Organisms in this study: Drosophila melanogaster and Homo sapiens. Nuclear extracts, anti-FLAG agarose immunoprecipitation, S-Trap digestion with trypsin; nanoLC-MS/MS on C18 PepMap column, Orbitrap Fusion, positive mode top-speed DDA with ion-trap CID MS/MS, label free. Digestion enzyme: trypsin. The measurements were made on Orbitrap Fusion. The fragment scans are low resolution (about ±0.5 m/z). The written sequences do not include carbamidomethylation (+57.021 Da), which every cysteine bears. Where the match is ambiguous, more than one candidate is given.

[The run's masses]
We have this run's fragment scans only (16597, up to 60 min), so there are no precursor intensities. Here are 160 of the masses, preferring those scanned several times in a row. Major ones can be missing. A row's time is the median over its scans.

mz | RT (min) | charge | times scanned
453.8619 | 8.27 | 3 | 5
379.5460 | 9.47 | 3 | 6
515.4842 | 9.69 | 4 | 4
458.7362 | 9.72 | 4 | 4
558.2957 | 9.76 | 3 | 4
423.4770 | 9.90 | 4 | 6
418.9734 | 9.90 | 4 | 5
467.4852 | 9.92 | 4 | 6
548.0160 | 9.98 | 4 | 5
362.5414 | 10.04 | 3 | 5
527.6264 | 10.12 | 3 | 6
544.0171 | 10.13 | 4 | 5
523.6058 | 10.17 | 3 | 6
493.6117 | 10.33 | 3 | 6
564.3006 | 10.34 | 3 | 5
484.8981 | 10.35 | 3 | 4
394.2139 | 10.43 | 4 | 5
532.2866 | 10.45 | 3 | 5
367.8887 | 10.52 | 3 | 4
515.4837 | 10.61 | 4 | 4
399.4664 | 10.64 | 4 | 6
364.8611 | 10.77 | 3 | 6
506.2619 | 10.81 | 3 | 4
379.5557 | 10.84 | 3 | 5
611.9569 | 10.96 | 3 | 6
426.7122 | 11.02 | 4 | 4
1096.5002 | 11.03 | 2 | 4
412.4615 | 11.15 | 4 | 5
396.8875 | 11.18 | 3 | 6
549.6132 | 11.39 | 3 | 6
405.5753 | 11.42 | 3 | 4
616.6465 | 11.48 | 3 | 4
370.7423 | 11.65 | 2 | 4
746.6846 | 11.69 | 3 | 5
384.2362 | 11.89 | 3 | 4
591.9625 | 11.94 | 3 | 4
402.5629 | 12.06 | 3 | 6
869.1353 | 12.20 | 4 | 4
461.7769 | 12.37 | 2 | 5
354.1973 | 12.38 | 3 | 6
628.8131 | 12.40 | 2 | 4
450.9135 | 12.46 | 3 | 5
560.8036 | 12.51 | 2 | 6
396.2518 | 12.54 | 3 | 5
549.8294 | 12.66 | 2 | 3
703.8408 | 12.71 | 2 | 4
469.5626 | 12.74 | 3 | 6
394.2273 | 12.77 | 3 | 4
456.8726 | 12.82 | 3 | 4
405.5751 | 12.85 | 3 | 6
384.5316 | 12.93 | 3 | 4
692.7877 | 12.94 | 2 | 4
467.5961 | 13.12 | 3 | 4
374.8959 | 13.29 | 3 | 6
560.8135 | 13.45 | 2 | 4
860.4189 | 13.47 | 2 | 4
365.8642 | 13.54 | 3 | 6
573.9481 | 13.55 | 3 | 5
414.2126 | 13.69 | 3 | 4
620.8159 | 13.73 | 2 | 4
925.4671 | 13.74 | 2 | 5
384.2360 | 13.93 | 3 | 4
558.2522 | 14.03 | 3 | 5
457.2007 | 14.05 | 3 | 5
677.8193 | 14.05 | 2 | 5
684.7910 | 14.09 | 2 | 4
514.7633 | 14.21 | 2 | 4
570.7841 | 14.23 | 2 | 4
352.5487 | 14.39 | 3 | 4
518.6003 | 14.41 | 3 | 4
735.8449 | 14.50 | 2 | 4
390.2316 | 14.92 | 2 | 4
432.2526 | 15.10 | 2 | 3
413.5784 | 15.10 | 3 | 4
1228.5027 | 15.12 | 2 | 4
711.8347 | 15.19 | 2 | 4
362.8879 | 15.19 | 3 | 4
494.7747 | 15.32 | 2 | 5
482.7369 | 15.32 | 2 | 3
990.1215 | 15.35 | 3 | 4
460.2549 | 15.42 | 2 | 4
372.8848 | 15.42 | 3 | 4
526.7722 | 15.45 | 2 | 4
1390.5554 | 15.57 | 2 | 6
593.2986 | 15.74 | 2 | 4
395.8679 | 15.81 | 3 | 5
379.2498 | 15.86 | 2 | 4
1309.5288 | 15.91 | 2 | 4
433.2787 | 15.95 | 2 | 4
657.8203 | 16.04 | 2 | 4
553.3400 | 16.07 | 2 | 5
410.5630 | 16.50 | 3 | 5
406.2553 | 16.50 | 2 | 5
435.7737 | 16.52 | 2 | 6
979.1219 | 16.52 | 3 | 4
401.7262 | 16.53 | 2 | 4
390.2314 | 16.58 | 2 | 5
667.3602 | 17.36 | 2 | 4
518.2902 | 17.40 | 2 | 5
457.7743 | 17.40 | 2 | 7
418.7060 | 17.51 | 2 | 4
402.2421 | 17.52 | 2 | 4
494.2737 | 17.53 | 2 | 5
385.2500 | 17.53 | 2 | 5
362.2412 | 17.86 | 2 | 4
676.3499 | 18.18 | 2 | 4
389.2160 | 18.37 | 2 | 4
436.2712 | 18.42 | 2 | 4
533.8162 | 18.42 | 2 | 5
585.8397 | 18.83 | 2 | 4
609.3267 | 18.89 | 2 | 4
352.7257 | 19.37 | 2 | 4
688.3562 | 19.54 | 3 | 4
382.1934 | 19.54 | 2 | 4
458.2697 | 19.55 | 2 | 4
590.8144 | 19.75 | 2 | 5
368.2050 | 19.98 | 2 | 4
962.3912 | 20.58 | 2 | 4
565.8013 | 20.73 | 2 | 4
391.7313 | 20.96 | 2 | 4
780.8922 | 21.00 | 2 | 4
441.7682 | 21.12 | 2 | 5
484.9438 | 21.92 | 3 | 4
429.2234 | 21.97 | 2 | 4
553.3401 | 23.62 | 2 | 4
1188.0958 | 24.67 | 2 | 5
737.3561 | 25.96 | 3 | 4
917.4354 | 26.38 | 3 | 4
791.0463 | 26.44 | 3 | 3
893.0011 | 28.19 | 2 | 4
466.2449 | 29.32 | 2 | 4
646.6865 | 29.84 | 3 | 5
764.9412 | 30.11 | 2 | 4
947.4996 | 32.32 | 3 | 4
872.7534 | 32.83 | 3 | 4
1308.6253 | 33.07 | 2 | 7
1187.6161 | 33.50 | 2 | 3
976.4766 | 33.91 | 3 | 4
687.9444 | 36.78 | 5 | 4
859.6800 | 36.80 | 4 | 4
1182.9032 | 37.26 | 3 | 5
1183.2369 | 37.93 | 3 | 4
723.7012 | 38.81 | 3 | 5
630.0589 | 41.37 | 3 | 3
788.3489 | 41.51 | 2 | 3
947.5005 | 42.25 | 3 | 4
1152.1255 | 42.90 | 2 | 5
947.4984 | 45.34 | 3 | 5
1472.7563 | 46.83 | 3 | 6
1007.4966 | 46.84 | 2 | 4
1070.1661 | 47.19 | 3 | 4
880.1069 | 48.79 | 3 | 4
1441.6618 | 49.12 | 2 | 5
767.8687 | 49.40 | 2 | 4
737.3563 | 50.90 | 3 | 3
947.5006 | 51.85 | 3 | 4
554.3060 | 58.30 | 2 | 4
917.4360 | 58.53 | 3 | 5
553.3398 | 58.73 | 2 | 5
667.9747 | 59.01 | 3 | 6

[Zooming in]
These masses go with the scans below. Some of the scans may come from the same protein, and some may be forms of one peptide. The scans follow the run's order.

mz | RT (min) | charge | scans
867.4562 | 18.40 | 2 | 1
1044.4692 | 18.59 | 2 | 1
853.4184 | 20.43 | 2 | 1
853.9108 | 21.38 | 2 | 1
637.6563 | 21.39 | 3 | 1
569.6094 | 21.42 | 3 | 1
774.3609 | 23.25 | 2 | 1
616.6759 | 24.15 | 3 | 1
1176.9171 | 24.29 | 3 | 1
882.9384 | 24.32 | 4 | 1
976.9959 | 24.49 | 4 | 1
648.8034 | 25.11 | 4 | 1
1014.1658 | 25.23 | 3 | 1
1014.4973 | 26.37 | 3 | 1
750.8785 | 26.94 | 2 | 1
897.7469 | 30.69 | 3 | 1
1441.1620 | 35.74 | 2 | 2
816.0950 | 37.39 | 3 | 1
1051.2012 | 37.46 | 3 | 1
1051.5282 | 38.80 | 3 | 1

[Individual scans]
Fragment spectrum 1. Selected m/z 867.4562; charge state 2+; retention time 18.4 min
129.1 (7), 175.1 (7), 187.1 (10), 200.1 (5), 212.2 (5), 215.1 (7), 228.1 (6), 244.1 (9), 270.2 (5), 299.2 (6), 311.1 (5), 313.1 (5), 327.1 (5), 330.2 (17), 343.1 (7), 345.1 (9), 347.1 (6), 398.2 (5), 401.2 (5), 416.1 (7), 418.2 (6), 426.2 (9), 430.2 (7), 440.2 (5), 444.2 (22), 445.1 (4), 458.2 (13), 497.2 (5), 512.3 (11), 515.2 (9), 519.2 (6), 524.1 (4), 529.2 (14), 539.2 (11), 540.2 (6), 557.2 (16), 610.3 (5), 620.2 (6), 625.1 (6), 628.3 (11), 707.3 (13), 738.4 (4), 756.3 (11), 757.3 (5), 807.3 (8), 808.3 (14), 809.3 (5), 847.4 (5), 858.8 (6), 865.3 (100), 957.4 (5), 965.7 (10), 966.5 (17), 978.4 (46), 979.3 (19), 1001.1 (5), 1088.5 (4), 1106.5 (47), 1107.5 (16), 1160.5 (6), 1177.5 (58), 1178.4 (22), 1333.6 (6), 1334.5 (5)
Fragment ions:
y1	175.1
y3	347.1
y4	418.2
y5	519.2
y6	620.2
y7	707.3
y8	808.3
y9	865.3
y10	978.4
y11	1106.5
y12	1177.5
y14	1333.6
b2	215.1
b3	330.2
b5	458.2
b6	557.2
b7	628.3
b8	756.3
y2-H2O	228.1
y9-H2O	847.4
y11-H2O	1088.5
y12-NH3	1160.5
b3-NH3	313.1
b5-H2O	440.2
b6-H2O	539.2
b7-H2O	610.3
b8-H2O	738.4
a2	187.1
a5	430.2
a6	529.2
b8 isotope	757.3
y8 isotope	809.3
y10 isotope	979.3
y11 isotope	1107.5
y12 isotope	1178.4
y14 isotope	1334.5
Possible sequences:
  ITDAGVAQIGTSTTATAR (confidence 99%)
Source protein: JmjC domain-containing histone demethylation protein 1 (Kdm2, Q9VHH9)

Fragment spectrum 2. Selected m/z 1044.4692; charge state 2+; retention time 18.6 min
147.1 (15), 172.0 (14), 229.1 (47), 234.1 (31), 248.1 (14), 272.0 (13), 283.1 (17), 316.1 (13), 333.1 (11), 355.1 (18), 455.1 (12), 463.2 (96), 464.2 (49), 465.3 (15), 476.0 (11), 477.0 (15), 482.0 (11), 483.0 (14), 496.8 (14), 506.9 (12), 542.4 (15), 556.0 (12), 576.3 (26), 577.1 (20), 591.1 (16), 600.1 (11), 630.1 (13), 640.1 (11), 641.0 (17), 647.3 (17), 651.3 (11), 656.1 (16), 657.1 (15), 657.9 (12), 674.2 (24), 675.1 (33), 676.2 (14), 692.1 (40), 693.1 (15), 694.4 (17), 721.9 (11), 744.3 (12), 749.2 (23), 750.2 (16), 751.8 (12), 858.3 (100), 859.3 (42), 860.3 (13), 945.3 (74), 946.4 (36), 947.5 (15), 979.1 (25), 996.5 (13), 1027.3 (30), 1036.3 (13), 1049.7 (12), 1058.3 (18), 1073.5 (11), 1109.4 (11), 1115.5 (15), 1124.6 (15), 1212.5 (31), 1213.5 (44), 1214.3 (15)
Fragment ions:
y1	147.1
y2	234.1
y5	463.2
y6	576.3
y7	647.3
y9	858.3
y10	945.3
y11	1058.3
y12	1115.5
y13	1212.5
b2	229.1
b3	316.1
b4	476.0
b5	591.1
b6	692.1
y8-NH3	744.3
b6-H2O	674.2
b6-NH3	675.1
b6-NH3 isotope	676.2
b6 isotope	693.1
y9 isotope	859.3
y10 isotope	946.4
Possible sequences:
  NNSCDTPSPGISPNAIGGDSK (confidence 99%)
Source protein: JmjC domain-containing histone demethylation protein 1 (Kdm2, Q9VHH9)

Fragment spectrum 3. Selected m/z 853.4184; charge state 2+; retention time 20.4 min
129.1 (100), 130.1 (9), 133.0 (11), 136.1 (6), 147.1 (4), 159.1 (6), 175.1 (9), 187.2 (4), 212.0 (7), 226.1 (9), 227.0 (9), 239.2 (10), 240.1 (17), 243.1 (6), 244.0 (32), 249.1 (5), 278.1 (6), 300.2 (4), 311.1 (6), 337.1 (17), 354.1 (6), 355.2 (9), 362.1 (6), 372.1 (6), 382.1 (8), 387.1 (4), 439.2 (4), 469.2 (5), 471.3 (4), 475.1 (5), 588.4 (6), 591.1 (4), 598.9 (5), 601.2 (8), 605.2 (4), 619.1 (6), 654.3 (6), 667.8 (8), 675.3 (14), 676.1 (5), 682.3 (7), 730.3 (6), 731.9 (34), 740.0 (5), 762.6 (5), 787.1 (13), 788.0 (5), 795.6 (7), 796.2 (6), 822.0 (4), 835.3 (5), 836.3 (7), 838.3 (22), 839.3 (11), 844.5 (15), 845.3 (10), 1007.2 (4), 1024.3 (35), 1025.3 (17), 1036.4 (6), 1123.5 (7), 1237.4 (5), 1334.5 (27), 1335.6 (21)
Fragment ions:
y1	175.1
y4	475.1
y5	588.4
y6	675.3
y7	838.3
y8	1024.3
y9	1123.5
y10	1237.4
y10++	619.1
y11	1334.5
y11++	667.8
y12++	731.9
b2	244.0
b3	372.1
b4	469.2
b6	682.3
y13-H2O++	787.1
b2-H2O	226.1
b3-H2O	354.1
b3-NH3	355.2
a6	654.3
prec-H2O++	844.5
prec-NH3++	845.3
Imm-Y	136.1
Imm-W	159.1
y6 isotope	676.1
y7 isotope	839.3
y8 isotope	1025.3
y11 isotope	1335.6
Possible sequences:
  DQKPNVWYSLNGER (confidence 99%)
Source protein: Eukaryotic translation initiation factor 3 subunit I (eIF3i, O02195)

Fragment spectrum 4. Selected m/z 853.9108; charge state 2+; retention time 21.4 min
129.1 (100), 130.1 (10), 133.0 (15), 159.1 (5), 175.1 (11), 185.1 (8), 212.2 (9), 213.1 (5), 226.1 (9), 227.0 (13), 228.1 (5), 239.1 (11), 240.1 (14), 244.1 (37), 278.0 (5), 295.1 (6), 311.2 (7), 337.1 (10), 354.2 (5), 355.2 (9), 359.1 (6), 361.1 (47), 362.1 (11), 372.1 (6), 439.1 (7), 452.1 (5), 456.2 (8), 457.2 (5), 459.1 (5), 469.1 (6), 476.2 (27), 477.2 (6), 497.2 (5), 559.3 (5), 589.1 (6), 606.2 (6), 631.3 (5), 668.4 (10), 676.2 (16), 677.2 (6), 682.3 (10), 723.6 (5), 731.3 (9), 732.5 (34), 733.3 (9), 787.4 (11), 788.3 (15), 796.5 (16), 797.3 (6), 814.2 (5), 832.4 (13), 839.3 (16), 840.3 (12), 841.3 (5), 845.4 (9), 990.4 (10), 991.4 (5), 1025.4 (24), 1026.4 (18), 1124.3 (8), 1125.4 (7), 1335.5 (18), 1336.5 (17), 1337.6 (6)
Compared with scan 3, this peptide measures about 0.98 Da heavier. Recurring here: scan 3's b2, b3, b4, b6 and y1.
Fragment ions:
y1	175.1
y3	361.1
y4	476.2
y5	589.1
y6	676.2
y7	839.3
y8	1025.4
y9	1124.3
y11	1335.5
y11++	668.4
y12++	732.5
y13++	796.5
b2	244.1
b3	372.1
b4	469.1
b6	682.3
y4-NH3	459.1
y13-H2O++	787.4
b2-H2O	226.1
b2-NH3	227.0
b3-H2O	354.2
b3-NH3	355.2
b4-NH3	452.1
Imm-W	159.1
y3 isotope	362.1
y4 isotope	477.2
y6 isotope	677.2
y8 isotope	1026.4
y9 isotope	1125.4
y11 isotope	1336.5
Possible sequences:
  DQKPNVWYSLN[+0.9840]GER (confidence 95%)
Source protein: Eukaryotic translation initiation factor 3 subunit I (eIF3i, O02195)

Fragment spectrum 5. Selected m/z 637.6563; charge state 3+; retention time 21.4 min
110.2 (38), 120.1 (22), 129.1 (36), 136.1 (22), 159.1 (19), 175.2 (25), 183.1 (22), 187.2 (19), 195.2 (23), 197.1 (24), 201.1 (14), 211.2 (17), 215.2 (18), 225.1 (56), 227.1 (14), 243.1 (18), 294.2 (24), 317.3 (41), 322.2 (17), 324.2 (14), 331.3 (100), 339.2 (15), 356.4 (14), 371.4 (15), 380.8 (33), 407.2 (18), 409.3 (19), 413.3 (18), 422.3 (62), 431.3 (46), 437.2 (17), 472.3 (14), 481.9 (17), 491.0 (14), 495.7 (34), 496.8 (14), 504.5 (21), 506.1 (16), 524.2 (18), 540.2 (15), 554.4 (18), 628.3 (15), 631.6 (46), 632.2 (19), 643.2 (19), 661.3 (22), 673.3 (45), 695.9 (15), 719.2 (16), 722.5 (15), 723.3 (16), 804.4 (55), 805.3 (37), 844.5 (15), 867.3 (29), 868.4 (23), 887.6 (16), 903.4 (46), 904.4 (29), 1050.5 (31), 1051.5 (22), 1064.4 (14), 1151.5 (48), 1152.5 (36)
Fragment ions:
y1	175.2
y3++	201.1
y4	472.3
y6	673.3
y7	804.4
y8	903.4
y9	1050.5
y10	1151.5
y16++	887.6
b2	225.1
b4	437.2
b5	524.2
b6	661.3
b6++	331.3
b7++	380.8
b8++	431.3
b10++	554.4
b5-H2O	506.1
b6-H2O	643.2
b8-H2O++	422.3
b9-H2O++	495.7
a3 or y5++	294.2
b9++ or b14+++	504.5
prec-H2O+++	631.6
Imm-F	120.1
y7 isotope	805.3
y8 isotope	904.4
y9 isotope	1051.5
y10 isotope	1152.5
Possible sequences:
  HSPDSHVTFVMSNALIR (confidence 99%)
Source protein: STING ER exit protein (Steep1, Q9V412)

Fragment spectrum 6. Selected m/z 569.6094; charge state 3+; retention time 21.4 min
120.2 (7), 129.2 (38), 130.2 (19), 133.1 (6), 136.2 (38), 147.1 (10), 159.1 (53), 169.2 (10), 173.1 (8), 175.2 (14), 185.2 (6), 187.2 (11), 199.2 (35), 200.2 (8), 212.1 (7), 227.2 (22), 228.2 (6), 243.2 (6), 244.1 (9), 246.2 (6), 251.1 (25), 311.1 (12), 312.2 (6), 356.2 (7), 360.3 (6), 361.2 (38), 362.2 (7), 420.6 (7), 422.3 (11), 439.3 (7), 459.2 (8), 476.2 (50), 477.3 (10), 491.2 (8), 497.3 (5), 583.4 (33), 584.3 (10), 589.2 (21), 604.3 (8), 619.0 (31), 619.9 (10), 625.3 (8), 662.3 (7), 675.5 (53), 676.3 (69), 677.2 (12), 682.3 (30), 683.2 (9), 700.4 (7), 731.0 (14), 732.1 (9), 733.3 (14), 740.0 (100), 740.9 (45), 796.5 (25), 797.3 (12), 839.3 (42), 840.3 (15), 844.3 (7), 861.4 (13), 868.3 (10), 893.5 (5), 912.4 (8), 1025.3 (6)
The same neutral mass as scan 4, in a different charge state and at about the same time. Shared peaks include that scan's y1, y3, y4, y5, y6, y7, y8 and y13++.
Fragment ions:
y1	175.2
y3	361.2
y4	476.2
y5	589.2
y6	676.3
y7	839.3
y8	1025.3
y13++	796.5
b2	244.1
b6	682.3
b7	868.3
y4-NH3	459.2
Imm-Y	136.2
Imm-W	159.1
y3 isotope	362.2
y4 isotope	477.3
y6 isotope	677.2
b6 isotope	683.2
y7 isotope	840.3
Possible sequences:
  DQKPNVWYSLN[+0.9840]GER (confidence 98%)
Source protein: Eukaryotic translation initiation factor 3 subunit I (eIF3i, O02195)

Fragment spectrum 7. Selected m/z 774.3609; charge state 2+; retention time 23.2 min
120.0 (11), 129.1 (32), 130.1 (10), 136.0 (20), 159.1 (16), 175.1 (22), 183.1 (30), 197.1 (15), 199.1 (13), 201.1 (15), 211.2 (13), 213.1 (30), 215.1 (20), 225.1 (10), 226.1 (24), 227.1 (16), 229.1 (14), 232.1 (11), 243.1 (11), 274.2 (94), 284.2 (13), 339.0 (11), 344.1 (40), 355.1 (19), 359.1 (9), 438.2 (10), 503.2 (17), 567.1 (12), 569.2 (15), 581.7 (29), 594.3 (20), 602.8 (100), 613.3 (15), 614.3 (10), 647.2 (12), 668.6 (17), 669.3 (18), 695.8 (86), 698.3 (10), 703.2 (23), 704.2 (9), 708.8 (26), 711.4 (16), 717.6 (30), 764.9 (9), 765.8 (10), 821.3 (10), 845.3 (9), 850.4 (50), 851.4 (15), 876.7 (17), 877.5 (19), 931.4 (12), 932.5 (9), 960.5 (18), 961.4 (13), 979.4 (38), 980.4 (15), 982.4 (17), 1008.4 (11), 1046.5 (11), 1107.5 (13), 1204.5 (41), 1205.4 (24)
Fragment ions:
y1	175.1
y2	274.2
y4	503.2
y6	703.2
y7	850.4
y8	979.4
y9	1107.5
y10	1204.5
y10++	602.8
y12++	708.8
b2	229.1
b3	344.1
b5	569.2
b6	698.3
b7	845.3
a2	201.1
Imm-F	120.0
y6 isotope	704.2
y7 isotope	851.4
y8 isotope	980.4
y10 isotope	1205.4
Possible sequences:
  MPDPQEFTVNDVR (confidence 99%)
Source protein: JmjC domain-containing histone demethylation protein 1 (Kdm2, Q9VHH9)

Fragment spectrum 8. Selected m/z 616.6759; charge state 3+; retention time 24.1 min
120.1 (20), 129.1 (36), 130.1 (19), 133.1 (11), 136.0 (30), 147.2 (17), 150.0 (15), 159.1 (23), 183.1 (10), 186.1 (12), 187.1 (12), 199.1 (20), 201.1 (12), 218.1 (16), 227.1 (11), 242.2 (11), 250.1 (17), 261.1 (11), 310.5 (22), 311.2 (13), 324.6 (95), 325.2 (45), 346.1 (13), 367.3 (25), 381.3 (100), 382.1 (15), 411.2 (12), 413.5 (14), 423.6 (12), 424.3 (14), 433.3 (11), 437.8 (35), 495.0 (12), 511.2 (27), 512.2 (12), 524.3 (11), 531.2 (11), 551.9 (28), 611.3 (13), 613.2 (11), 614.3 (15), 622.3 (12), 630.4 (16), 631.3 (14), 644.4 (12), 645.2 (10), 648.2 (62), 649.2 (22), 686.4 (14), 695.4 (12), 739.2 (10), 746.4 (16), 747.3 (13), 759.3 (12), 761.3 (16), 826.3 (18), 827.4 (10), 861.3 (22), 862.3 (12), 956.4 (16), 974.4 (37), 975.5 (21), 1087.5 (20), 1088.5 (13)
Fragment ions:
y1	147.2
y2	218.1
y6	746.4
y7	861.3
y8	974.4
y9	1087.5
b4	511.2
b5	648.2
b5++	324.6
b6	761.3
b6++	381.3
b7++	437.8
b9++	551.9
b11++	695.4
b12++	759.3
y2-NH3	201.1
b11-H2O++	686.4
a1 or y1-H2O	129.1
Imm-W	159.1
b4 isotope	512.2
b5 isotope	649.2
y7 isotope	862.3
y8 isotope	975.5
y9 isotope	1088.5
Possible sequences:
  RQPEHLILDWTQIAK (confidence 99%)
Source protein: JmjC domain-containing histone demethylation protein 1 (Kdm2, Q9VHH9)

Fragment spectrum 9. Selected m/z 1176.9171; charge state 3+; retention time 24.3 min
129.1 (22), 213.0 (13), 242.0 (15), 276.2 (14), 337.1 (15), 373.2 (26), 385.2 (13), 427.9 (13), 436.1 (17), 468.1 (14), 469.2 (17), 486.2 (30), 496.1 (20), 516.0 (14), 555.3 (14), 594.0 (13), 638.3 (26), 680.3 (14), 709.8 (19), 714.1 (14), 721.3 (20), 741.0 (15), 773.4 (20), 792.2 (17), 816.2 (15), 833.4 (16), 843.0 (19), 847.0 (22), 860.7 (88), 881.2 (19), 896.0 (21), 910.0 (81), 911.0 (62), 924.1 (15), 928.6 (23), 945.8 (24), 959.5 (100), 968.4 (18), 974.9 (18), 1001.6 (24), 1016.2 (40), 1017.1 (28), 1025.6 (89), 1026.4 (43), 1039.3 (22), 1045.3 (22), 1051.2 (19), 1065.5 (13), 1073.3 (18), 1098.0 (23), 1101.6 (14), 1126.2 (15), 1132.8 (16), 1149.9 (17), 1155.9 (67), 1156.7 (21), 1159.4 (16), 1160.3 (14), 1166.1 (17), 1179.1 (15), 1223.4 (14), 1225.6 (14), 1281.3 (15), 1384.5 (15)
Fragment ions:
y4	436.1
y6	638.3
y13	1384.5
y14++	721.3
b15++	792.2
b16++	860.7
b17++	910.0
b18++	959.5
b21++	1073.3
b22++	1101.6
y1-H2O	129.1
y17-H2O++	847.0
b2-H2O	213.0
b6-NH3	680.3
b19++ or y30+++	1016.2
b24++ or b12	1223.4
Possible sequences:
  TERPVNSAAISPIMDHVVLGGGQDAM[+15.9949]EVTTTSTK (confidence 90%)
Source protein: Eukaryotic translation initiation factor 3 subunit I (eIF3i, O02195)

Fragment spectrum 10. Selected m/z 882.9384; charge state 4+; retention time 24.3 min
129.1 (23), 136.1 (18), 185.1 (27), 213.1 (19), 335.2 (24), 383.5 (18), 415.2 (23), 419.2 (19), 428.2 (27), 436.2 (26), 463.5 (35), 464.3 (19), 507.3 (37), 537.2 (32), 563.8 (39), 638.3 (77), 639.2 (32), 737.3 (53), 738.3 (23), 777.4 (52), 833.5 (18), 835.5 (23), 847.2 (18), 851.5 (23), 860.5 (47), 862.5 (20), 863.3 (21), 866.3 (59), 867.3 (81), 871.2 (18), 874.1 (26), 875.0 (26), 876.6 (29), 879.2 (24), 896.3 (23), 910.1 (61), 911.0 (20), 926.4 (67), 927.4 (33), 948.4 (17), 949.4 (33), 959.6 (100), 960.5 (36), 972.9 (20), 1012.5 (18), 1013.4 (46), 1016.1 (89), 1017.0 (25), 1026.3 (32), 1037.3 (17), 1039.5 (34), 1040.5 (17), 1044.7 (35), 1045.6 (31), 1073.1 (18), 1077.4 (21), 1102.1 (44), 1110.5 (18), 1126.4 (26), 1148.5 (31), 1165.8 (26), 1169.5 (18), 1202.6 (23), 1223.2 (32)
Same neutral mass as scan 9, at another charge and at about the same time. The peaks in common include that scan's b16++, b17++, b18++, b21++, b22++, y4 and y6.
Fragment ions:
y3	335.2
y4	436.2
y5	537.2
y6	638.3
y7	737.3
y8	866.3
y9	1013.4
y9++	507.3
b8++	428.2
b9	926.4
b10	1039.5
b11	1126.4
b11++	563.8
b16++	860.5
b17++	910.1
b18++	959.6
b19++	1016.1
b20++	1044.7
b21++	1073.1
b22++	1102.1
b23++	1165.8
b23+++	777.4
b24++	1223.2
y1-H2O	129.1
y18-H2O++	896.3
b2-H2O	213.1
y4-NH3 or b8-H2O++	419.2
y6 isotope	639.2
y7 isotope	738.3
b9 isotope	927.4
b10 isotope	1040.5
Possible sequences:
  TERPVNSAAISPIMDHVVLGGGQDAM[+15.9949]EVTTTSTK (confidence 99%)
Source protein: Eukaryotic translation initiation factor 3 subunit I (eIF3i, O02195)

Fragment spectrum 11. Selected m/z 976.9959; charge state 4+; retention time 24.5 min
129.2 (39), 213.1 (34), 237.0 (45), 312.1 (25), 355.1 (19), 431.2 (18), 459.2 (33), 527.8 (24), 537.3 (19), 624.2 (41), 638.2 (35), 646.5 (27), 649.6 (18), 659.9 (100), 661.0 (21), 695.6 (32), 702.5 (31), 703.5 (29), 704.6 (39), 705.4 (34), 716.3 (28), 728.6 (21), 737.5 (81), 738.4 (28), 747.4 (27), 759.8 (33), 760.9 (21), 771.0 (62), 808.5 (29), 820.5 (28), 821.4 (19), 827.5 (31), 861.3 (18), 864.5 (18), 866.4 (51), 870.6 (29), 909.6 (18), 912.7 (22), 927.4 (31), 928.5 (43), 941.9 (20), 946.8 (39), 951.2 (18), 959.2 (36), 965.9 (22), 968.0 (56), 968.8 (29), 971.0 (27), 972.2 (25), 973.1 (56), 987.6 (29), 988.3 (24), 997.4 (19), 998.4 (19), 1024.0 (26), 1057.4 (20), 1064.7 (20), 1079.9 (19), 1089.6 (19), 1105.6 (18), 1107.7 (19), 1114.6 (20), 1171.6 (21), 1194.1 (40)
Against scan 10, this peptide measures about 376.23 Da heavier. Recurring here: that scan's y5, y6, y7 and y8.
Fragment ions:
y5	537.3
y6	638.2
y7	737.5
y8	866.4
y9	997.4
y19++	965.9
y20++	1024.0
y23++	1194.1
b5++	312.1
b9	1089.6
b11++	624.2
b12++	659.9
b13++	716.3
b14++	759.8
b18++	988.3
b19+++	704.6
b21+++	771.0
b23+++	827.5
b27+++	946.8
y1-H2O	129.2
a2	237.0
b15++ or b22+++	808.5
y7 isotope	738.4
Possible sequences:
  TYKTERPVNSAAISPIMDHVVLGGGQDAMEVTTTSTK (confidence 99%)
Source protein: Eukaryotic translation initiation factor 3 subunit I (eIF3i, O02195)

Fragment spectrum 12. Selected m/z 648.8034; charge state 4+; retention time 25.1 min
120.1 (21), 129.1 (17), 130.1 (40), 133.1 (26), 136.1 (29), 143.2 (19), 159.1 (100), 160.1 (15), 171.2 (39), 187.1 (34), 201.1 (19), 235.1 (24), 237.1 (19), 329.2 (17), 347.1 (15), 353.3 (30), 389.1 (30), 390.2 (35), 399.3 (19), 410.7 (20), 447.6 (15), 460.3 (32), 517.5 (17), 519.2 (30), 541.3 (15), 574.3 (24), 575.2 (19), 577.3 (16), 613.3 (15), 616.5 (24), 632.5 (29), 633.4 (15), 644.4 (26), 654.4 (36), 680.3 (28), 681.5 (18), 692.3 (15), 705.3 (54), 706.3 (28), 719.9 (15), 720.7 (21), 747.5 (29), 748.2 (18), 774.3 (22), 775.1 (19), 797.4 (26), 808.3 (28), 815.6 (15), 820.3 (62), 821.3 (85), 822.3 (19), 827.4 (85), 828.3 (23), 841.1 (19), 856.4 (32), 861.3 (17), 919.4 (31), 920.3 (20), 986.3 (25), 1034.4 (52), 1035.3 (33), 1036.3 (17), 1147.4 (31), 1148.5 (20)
Fragment ions:
y3	390.2
y4	519.2
y5	705.3
y5++	353.3
y6	820.3
y6++	410.7
y7	919.4
y7++	460.3
y8	1034.4
y9	1147.4
y10++	654.4
y11++	747.5
y14++	861.3
y19+++	774.3
y20+++	808.3
y21+++	827.4
b2	171.2
y1-H2O	129.1
b11-H2O++	541.3
y9++ or y14+++	574.3
prec-H2O++++	644.4
Imm-Y	136.1
Imm-W	159.1
y5 isotope	706.3
y7 isotope	920.3
y8 isotope	1035.3
y9 isotope	1148.5
Possible sequences:
  LGTYDGHQGAVWCLDVDWESRK (confidence 99%)
Source protein: Eukaryotic translation initiation factor 3 subunit I (eIF3i, O02195)

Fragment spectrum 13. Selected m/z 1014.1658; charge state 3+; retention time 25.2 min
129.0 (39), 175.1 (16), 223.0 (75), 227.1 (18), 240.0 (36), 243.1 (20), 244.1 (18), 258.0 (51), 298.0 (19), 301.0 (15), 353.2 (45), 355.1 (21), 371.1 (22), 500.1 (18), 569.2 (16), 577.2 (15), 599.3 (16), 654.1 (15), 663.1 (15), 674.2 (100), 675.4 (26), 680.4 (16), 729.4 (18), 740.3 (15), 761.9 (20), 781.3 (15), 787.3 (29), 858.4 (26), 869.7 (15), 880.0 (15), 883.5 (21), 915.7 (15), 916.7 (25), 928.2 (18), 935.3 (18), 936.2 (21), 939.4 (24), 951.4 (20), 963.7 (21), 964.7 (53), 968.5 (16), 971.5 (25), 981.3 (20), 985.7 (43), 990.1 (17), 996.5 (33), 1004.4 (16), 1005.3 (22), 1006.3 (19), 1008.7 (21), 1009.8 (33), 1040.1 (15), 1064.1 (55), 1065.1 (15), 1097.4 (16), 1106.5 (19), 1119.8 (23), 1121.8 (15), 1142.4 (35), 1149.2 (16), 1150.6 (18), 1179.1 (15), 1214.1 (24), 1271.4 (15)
Fragment ions:
y5	577.2
y6	674.2
y8	858.4
y10	1106.5
y18++	935.3
y19++	963.7
y21++	1064.1
y23++	1142.4
y23+++	761.9
y25++	1214.1
b2	258.0
b3	371.1
b4	500.1
y1-H2O	129.0
y2-NH3	243.1
y20-H2O++	1004.4
b2-H2O	240.0
b3-H2O	353.2
b7-H2O	740.3
b11-NH3	1097.4
b6-NH3 or y12++	654.1
y7 or a8	787.3
y6 isotope	675.4
Possible sequences:
  EQLENGSGVTVGGHGSQPEATFALPTDTLK (confidence 99%)
Source protein: JmjC domain-containing histone demethylation protein 1 (Kdm2, Q9VHH9)

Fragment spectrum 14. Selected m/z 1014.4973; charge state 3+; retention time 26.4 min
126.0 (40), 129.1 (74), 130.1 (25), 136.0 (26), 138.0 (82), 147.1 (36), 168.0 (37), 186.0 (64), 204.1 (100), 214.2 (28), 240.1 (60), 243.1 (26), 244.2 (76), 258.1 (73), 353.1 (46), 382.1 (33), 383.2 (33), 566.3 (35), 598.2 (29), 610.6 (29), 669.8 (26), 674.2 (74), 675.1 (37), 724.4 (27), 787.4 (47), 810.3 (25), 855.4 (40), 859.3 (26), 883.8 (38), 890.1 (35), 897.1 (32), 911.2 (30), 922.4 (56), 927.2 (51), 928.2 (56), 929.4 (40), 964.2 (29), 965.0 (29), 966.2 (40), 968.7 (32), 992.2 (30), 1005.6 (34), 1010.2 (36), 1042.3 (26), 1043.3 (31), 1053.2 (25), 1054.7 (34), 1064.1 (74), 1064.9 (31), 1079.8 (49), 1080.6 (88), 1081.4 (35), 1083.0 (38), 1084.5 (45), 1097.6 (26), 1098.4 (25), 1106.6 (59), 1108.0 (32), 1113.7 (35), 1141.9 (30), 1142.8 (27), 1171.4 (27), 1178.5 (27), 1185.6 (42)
Relative to scan 13, this peptide measures about 0.99 Da heavier. Shared peaks include that scan's b2, y6, y10, y19++, y21++ and y23++.
Fragment ions:
y1	147.1
y6	674.2
y7	787.4
y9	1005.6
y10	1106.6
y15++	810.3
y19++	964.2
y21++	1064.1
y22++	1113.7
y23++	1141.9
y24++	1185.6
b2	258.1
b20++	968.7
y1-H2O	129.1
y2-NH3	243.1
b5-NH3	598.2
b11-H2O	1097.6
b18-H2O++	859.3
y6 isotope	675.1
Possible sequences:
  EQLEN[+0.9840]GSGVTVGGHGSQPEATFALPTDTLK (confidence 85%)
Source protein: JmjC domain-containing histone demethylation protein 1 (Kdm2, Q9VHH9)

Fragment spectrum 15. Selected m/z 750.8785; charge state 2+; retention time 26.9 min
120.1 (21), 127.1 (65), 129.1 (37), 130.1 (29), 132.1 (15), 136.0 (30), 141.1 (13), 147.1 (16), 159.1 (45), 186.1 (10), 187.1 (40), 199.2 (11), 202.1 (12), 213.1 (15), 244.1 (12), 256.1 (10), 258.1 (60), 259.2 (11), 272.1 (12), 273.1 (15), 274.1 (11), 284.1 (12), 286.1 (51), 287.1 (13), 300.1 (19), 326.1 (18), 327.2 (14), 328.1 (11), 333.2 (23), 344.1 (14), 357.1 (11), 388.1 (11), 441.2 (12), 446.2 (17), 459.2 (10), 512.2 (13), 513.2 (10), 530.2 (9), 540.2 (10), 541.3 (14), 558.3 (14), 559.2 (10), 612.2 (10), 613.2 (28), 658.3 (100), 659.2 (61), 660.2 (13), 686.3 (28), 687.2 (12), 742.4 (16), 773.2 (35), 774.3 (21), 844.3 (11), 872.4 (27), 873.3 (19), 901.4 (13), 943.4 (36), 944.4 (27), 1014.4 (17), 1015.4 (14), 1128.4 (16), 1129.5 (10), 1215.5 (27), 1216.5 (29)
Fragment ions:
y1	147.1
y2	333.2
y3	446.2
y5	658.3
y6	773.2
y7	872.4
y8	943.4
y9	1014.4
y10	1128.4
y11	1215.5
b2	286.1
b5	558.3
y1-H2O	129.1
b5-H2O	540.2
b6-NH3	612.2
a2	258.1
a4	459.2
a5	530.2
Imm-W	159.1
y6 isotope	774.3
y7 isotope	873.3
y8 isotope	944.4
y9 isotope	1015.4
y10 isotope	1129.5
Possible sequences:
  VWSNAAVDPDLWK (confidence 99%)
Source protein: JmjC domain-containing histone demethylation protein 1 (Kdm2, Q9VHH9)

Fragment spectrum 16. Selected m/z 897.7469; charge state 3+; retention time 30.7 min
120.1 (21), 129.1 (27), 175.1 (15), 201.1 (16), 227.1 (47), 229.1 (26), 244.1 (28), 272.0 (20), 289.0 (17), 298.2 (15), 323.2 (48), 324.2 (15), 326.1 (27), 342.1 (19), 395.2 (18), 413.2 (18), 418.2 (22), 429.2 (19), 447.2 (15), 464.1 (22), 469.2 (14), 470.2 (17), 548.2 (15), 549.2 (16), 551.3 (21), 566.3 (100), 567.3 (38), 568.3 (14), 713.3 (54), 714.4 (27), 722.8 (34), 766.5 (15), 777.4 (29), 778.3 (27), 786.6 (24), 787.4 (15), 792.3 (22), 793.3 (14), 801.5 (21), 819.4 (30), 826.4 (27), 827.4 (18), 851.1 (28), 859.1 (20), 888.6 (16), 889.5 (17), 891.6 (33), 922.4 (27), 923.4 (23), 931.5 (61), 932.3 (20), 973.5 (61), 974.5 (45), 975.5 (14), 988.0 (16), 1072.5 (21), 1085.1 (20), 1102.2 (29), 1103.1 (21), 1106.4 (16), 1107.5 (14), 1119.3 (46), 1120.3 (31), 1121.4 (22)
Fragment ions:
y1	175.1
y3	418.2
y8	1106.4
y15++	931.5
y16++	988.0
y18++	1102.2
b2	289.0
y6-NH3	766.5
b2-NH3	272.0
prec-H2O+++	891.6
y8 isotope	1107.5
Possible sequences:
  QCLSPMLPVTAQCVYCHLDGWR (confidence 65%)
Source protein: JmjC domain-containing histone demethylation protein 1 (Kdm2, Q9VHH9), if the peptide is right

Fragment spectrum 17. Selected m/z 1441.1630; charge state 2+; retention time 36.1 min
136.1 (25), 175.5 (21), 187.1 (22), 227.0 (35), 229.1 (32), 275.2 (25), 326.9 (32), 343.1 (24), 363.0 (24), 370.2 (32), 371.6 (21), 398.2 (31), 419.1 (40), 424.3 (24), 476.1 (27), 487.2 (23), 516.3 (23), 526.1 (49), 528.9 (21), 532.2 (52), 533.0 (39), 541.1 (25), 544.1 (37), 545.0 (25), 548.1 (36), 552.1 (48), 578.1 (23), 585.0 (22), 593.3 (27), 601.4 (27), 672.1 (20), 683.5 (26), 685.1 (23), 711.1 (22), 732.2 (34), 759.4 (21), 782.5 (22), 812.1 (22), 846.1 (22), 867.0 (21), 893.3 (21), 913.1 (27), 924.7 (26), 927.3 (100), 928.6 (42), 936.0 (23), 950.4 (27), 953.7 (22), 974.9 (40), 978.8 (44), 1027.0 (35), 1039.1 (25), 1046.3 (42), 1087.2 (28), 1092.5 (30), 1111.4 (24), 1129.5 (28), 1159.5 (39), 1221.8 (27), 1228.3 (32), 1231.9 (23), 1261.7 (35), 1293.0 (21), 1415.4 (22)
Fragment ions:
b2	229.1
b5	526.1
b9	927.3
b10	1087.2
b13	1415.4
Imm-Y	136.1
Possible sequences:
  IDLSPSASRCTINLQDHETSCSAYR (confidence 40%)
Source protein: Microtubule-associated protein futsch (futsch, Q9W596), if the peptide is right

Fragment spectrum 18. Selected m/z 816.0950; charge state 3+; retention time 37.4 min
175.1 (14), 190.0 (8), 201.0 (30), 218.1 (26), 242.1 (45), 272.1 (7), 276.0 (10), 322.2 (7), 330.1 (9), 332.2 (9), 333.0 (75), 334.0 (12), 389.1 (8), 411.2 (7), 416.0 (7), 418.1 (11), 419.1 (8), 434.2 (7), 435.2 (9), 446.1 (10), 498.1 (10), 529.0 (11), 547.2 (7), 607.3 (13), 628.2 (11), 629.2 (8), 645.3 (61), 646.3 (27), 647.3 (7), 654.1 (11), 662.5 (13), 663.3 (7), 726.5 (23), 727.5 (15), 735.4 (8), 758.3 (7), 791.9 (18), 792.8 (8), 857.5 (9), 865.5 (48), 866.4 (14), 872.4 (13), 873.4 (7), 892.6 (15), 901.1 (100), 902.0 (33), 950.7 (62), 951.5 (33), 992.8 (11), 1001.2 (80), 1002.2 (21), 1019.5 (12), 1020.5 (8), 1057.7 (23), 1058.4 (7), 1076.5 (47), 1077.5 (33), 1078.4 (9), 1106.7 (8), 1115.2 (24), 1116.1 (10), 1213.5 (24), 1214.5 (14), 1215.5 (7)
Fragment ions:
y1	175.1
y2	322.2
y3	435.2
y5	645.3
y6	758.3
y7	872.4
y8	1019.5
y9	1076.5
y10	1213.5
y10++	607.3
y12++	735.4
y13++	791.9
y14++	865.5
y15++	901.1
y16++	950.7
y17++	1001.2
y18++	1057.7
y19++	1115.2
b2	218.1
b3	333.0
b4	446.1
b5	547.2
a2	190.0
a4 or y3-NH3	418.1
b6-H2O or y5-NH3	628.2
b16-H2O++ or y15-NH3++	892.6
y7 isotope	873.4
y8 isotope	1020.5
y9 isotope	1077.5
y10 isotope	1214.5
Possible sequences:
  GCDLTVAFLQQHGFNIPLLFR (confidence 99%)
Source protein: JmjC domain-containing histone demethylation protein 1 (Kdm2, Q9VHH9)

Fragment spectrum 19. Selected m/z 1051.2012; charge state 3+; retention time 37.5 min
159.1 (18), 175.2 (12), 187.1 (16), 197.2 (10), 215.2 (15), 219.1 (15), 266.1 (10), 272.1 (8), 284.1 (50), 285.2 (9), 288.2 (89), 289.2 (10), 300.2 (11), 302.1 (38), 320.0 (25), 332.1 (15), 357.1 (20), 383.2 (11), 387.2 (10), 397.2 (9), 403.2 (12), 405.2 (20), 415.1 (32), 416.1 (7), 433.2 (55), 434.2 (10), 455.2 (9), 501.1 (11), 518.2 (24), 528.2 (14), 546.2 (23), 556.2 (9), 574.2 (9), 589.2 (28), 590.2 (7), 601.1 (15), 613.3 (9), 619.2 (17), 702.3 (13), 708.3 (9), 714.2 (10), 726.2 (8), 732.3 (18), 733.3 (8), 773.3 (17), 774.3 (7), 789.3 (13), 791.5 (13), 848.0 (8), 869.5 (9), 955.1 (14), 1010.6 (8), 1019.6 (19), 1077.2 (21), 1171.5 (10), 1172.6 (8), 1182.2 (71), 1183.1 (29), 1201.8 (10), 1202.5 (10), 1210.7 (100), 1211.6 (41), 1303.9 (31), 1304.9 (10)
Fragment ions:
y1	175.2
y2	288.2
y3	403.2
y4	589.2
y5	702.3
y6	773.3
y6++	387.2
y10	1171.5
y14++	791.5
y15++	848.0
y17++	955.1
y18++	1019.6
y19++	1077.2
y21++	1182.2
y22++	1210.7
y23++	1303.9
b2	215.2
b3	302.1
b4	433.2
b5	546.2
b6	732.3
b7	789.3
y18-H2O++	1010.6
b2-H2O	197.2
b3-H2O	284.1
b4-H2O	415.1
b6-H2O	714.2
a2	187.1
a4	405.2
a5	518.2
y14+++ or b5-H2O	528.2
y23+++ or y7-NH3	869.5
Imm-W	159.1
b4-H2O isotope	416.1
b4 isotope	434.2
y4 isotope	590.2
b6 isotope	733.3
y6 isotope	774.3
y10 isotope	1172.6
Possible sequences:
  ITSMLWGPLDETIITGHDNGNIAIWDIR (confidence 99%)
Source protein: Eukaryotic translation initiation factor 3 subunit I (eIF3i, O02195)

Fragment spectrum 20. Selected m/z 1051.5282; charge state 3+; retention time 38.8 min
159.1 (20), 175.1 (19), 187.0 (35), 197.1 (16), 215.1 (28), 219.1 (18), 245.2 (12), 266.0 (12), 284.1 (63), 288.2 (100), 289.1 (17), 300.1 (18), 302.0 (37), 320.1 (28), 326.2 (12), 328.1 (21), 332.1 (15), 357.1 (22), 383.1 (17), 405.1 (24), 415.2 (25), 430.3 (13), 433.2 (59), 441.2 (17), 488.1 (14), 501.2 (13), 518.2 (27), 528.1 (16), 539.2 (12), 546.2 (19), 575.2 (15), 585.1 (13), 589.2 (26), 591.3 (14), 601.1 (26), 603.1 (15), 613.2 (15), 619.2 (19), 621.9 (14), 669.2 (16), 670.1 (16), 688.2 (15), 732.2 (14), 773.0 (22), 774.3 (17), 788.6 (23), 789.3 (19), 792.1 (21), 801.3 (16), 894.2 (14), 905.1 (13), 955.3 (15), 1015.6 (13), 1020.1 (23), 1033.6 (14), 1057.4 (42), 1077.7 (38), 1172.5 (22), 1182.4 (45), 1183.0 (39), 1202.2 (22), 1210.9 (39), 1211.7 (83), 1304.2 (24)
Compared with scan 19, the neutral mass is about 0.98 Da heavier. Shared peaks include that scan's y2, y4, y17++, y18++, y19++, y21++, y22++ and y23++.
Fragment ions:
y1	175.1
y2	288.2
y4	589.2
y9	1057.4
y10	1172.5
y14++	792.1
y16++	905.1
y17++	955.3
y18++	1020.1
y19++	1077.7
y21++	1182.4
y22++	1210.9
y23++	1304.2
b2	215.1
b3	302.0
b4	433.2
b5	546.2
b7	789.3
y22-H2O++	1202.2
b2-H2O	197.1
b3-H2O	284.1
b4-H2O	415.2
a2	187.0
a4	405.1
a5	518.2
Imm-W	159.1
Possible sequences:
  ITSMLWGPLDETIITGHDN[+0.9840]GNIAIWDIR (confidence 98%)
Source protein: Eukaryotic translation initiation factor 3 subunit I (eIF3i, O02195)

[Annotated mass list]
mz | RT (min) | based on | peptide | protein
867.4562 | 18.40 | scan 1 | ITDAGVAQIGTSTTATAR | Kdm2
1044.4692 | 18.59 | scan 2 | NNSCDTPSPGISPNAIGGDSK | Kdm2
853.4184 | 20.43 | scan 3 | DQKPNVWYSLNGER | eIF3i
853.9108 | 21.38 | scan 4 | DQKPNVWYSLN[+0.9840]GER | eIF3i
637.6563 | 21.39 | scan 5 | HSPDSHVTFVMSNALIR | Steep1
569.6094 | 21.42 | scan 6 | DQKPNVWYSLN[+0.9840]GER | eIF3i
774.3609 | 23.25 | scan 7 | MPDPQEFTVNDVR | Kdm2
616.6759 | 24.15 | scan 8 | RQPEHLILDWTQIAK | Kdm2
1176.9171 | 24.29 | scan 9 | TERPVNSAAISPIMDHVVLGGGQDAM[+15.9949]EVTTTSTK | eIF3i
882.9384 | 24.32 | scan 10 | TERPVNSAAISPIMDHVVLGGGQDAM[+15.9949]EVTTTSTK | eIF3i
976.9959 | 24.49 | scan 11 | TYKTERPVNSAAISPIMDHVVLGGGQDAMEVTTTSTK | eIF3i
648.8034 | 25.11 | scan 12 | LGTYDGHQGAVWCLDVDWESRK | eIF3i
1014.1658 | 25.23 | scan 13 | EQLENGSGVTVGGHGSQPEATFALPTDTLK | Kdm2
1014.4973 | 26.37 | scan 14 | EQLEN[+0.9840]GSGVTVGGHGSQPEATFALPTDTLK | Kdm2
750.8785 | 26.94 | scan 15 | VWSNAAVDPDLWK | Kdm2
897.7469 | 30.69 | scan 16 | QCLSPMLPVTAQCVYCHLDGWR (uncertain) | Kdm2, if the peptide is right
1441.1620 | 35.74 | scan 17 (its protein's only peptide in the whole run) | IDLSPSASRCTINLQDHETSCSAYR (only a guess) | futsch, if the peptide is right (rests on one peptide)
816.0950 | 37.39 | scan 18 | GCDLTVAFLQQHGFNIPLLFR | Kdm2
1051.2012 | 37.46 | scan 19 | ITSMLWGPLDETIITGHDNGNIAIWDIR | eIF3i
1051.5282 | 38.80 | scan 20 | ITSMLWGPLDETIITGHDN[+0.9840]GNIAIWDIR | eIF3i

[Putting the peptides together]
- Scans 1, 2, 7, 8, 13, 14, 15 and 18: 7 peptides of JmjC domain-containing histone demethylation protein 1 (Kdm2, Q9VHH9). These scans cover residues 92-112, 121-133, 540-569, 893-913, 1091-1103, 1123-1137 and 1250-1267 of its 1345 residues. Scan 16 may belong here too.
- Scans 3, 4, 6, 9, 10, 11, 12, 19 and 20: 5 peptides of Eukaryotic translation initiation factor 3 subunit I (eIF3i, O02195). These scans cover residues 31-66, 150-177 and 227-263 of its 326 residues.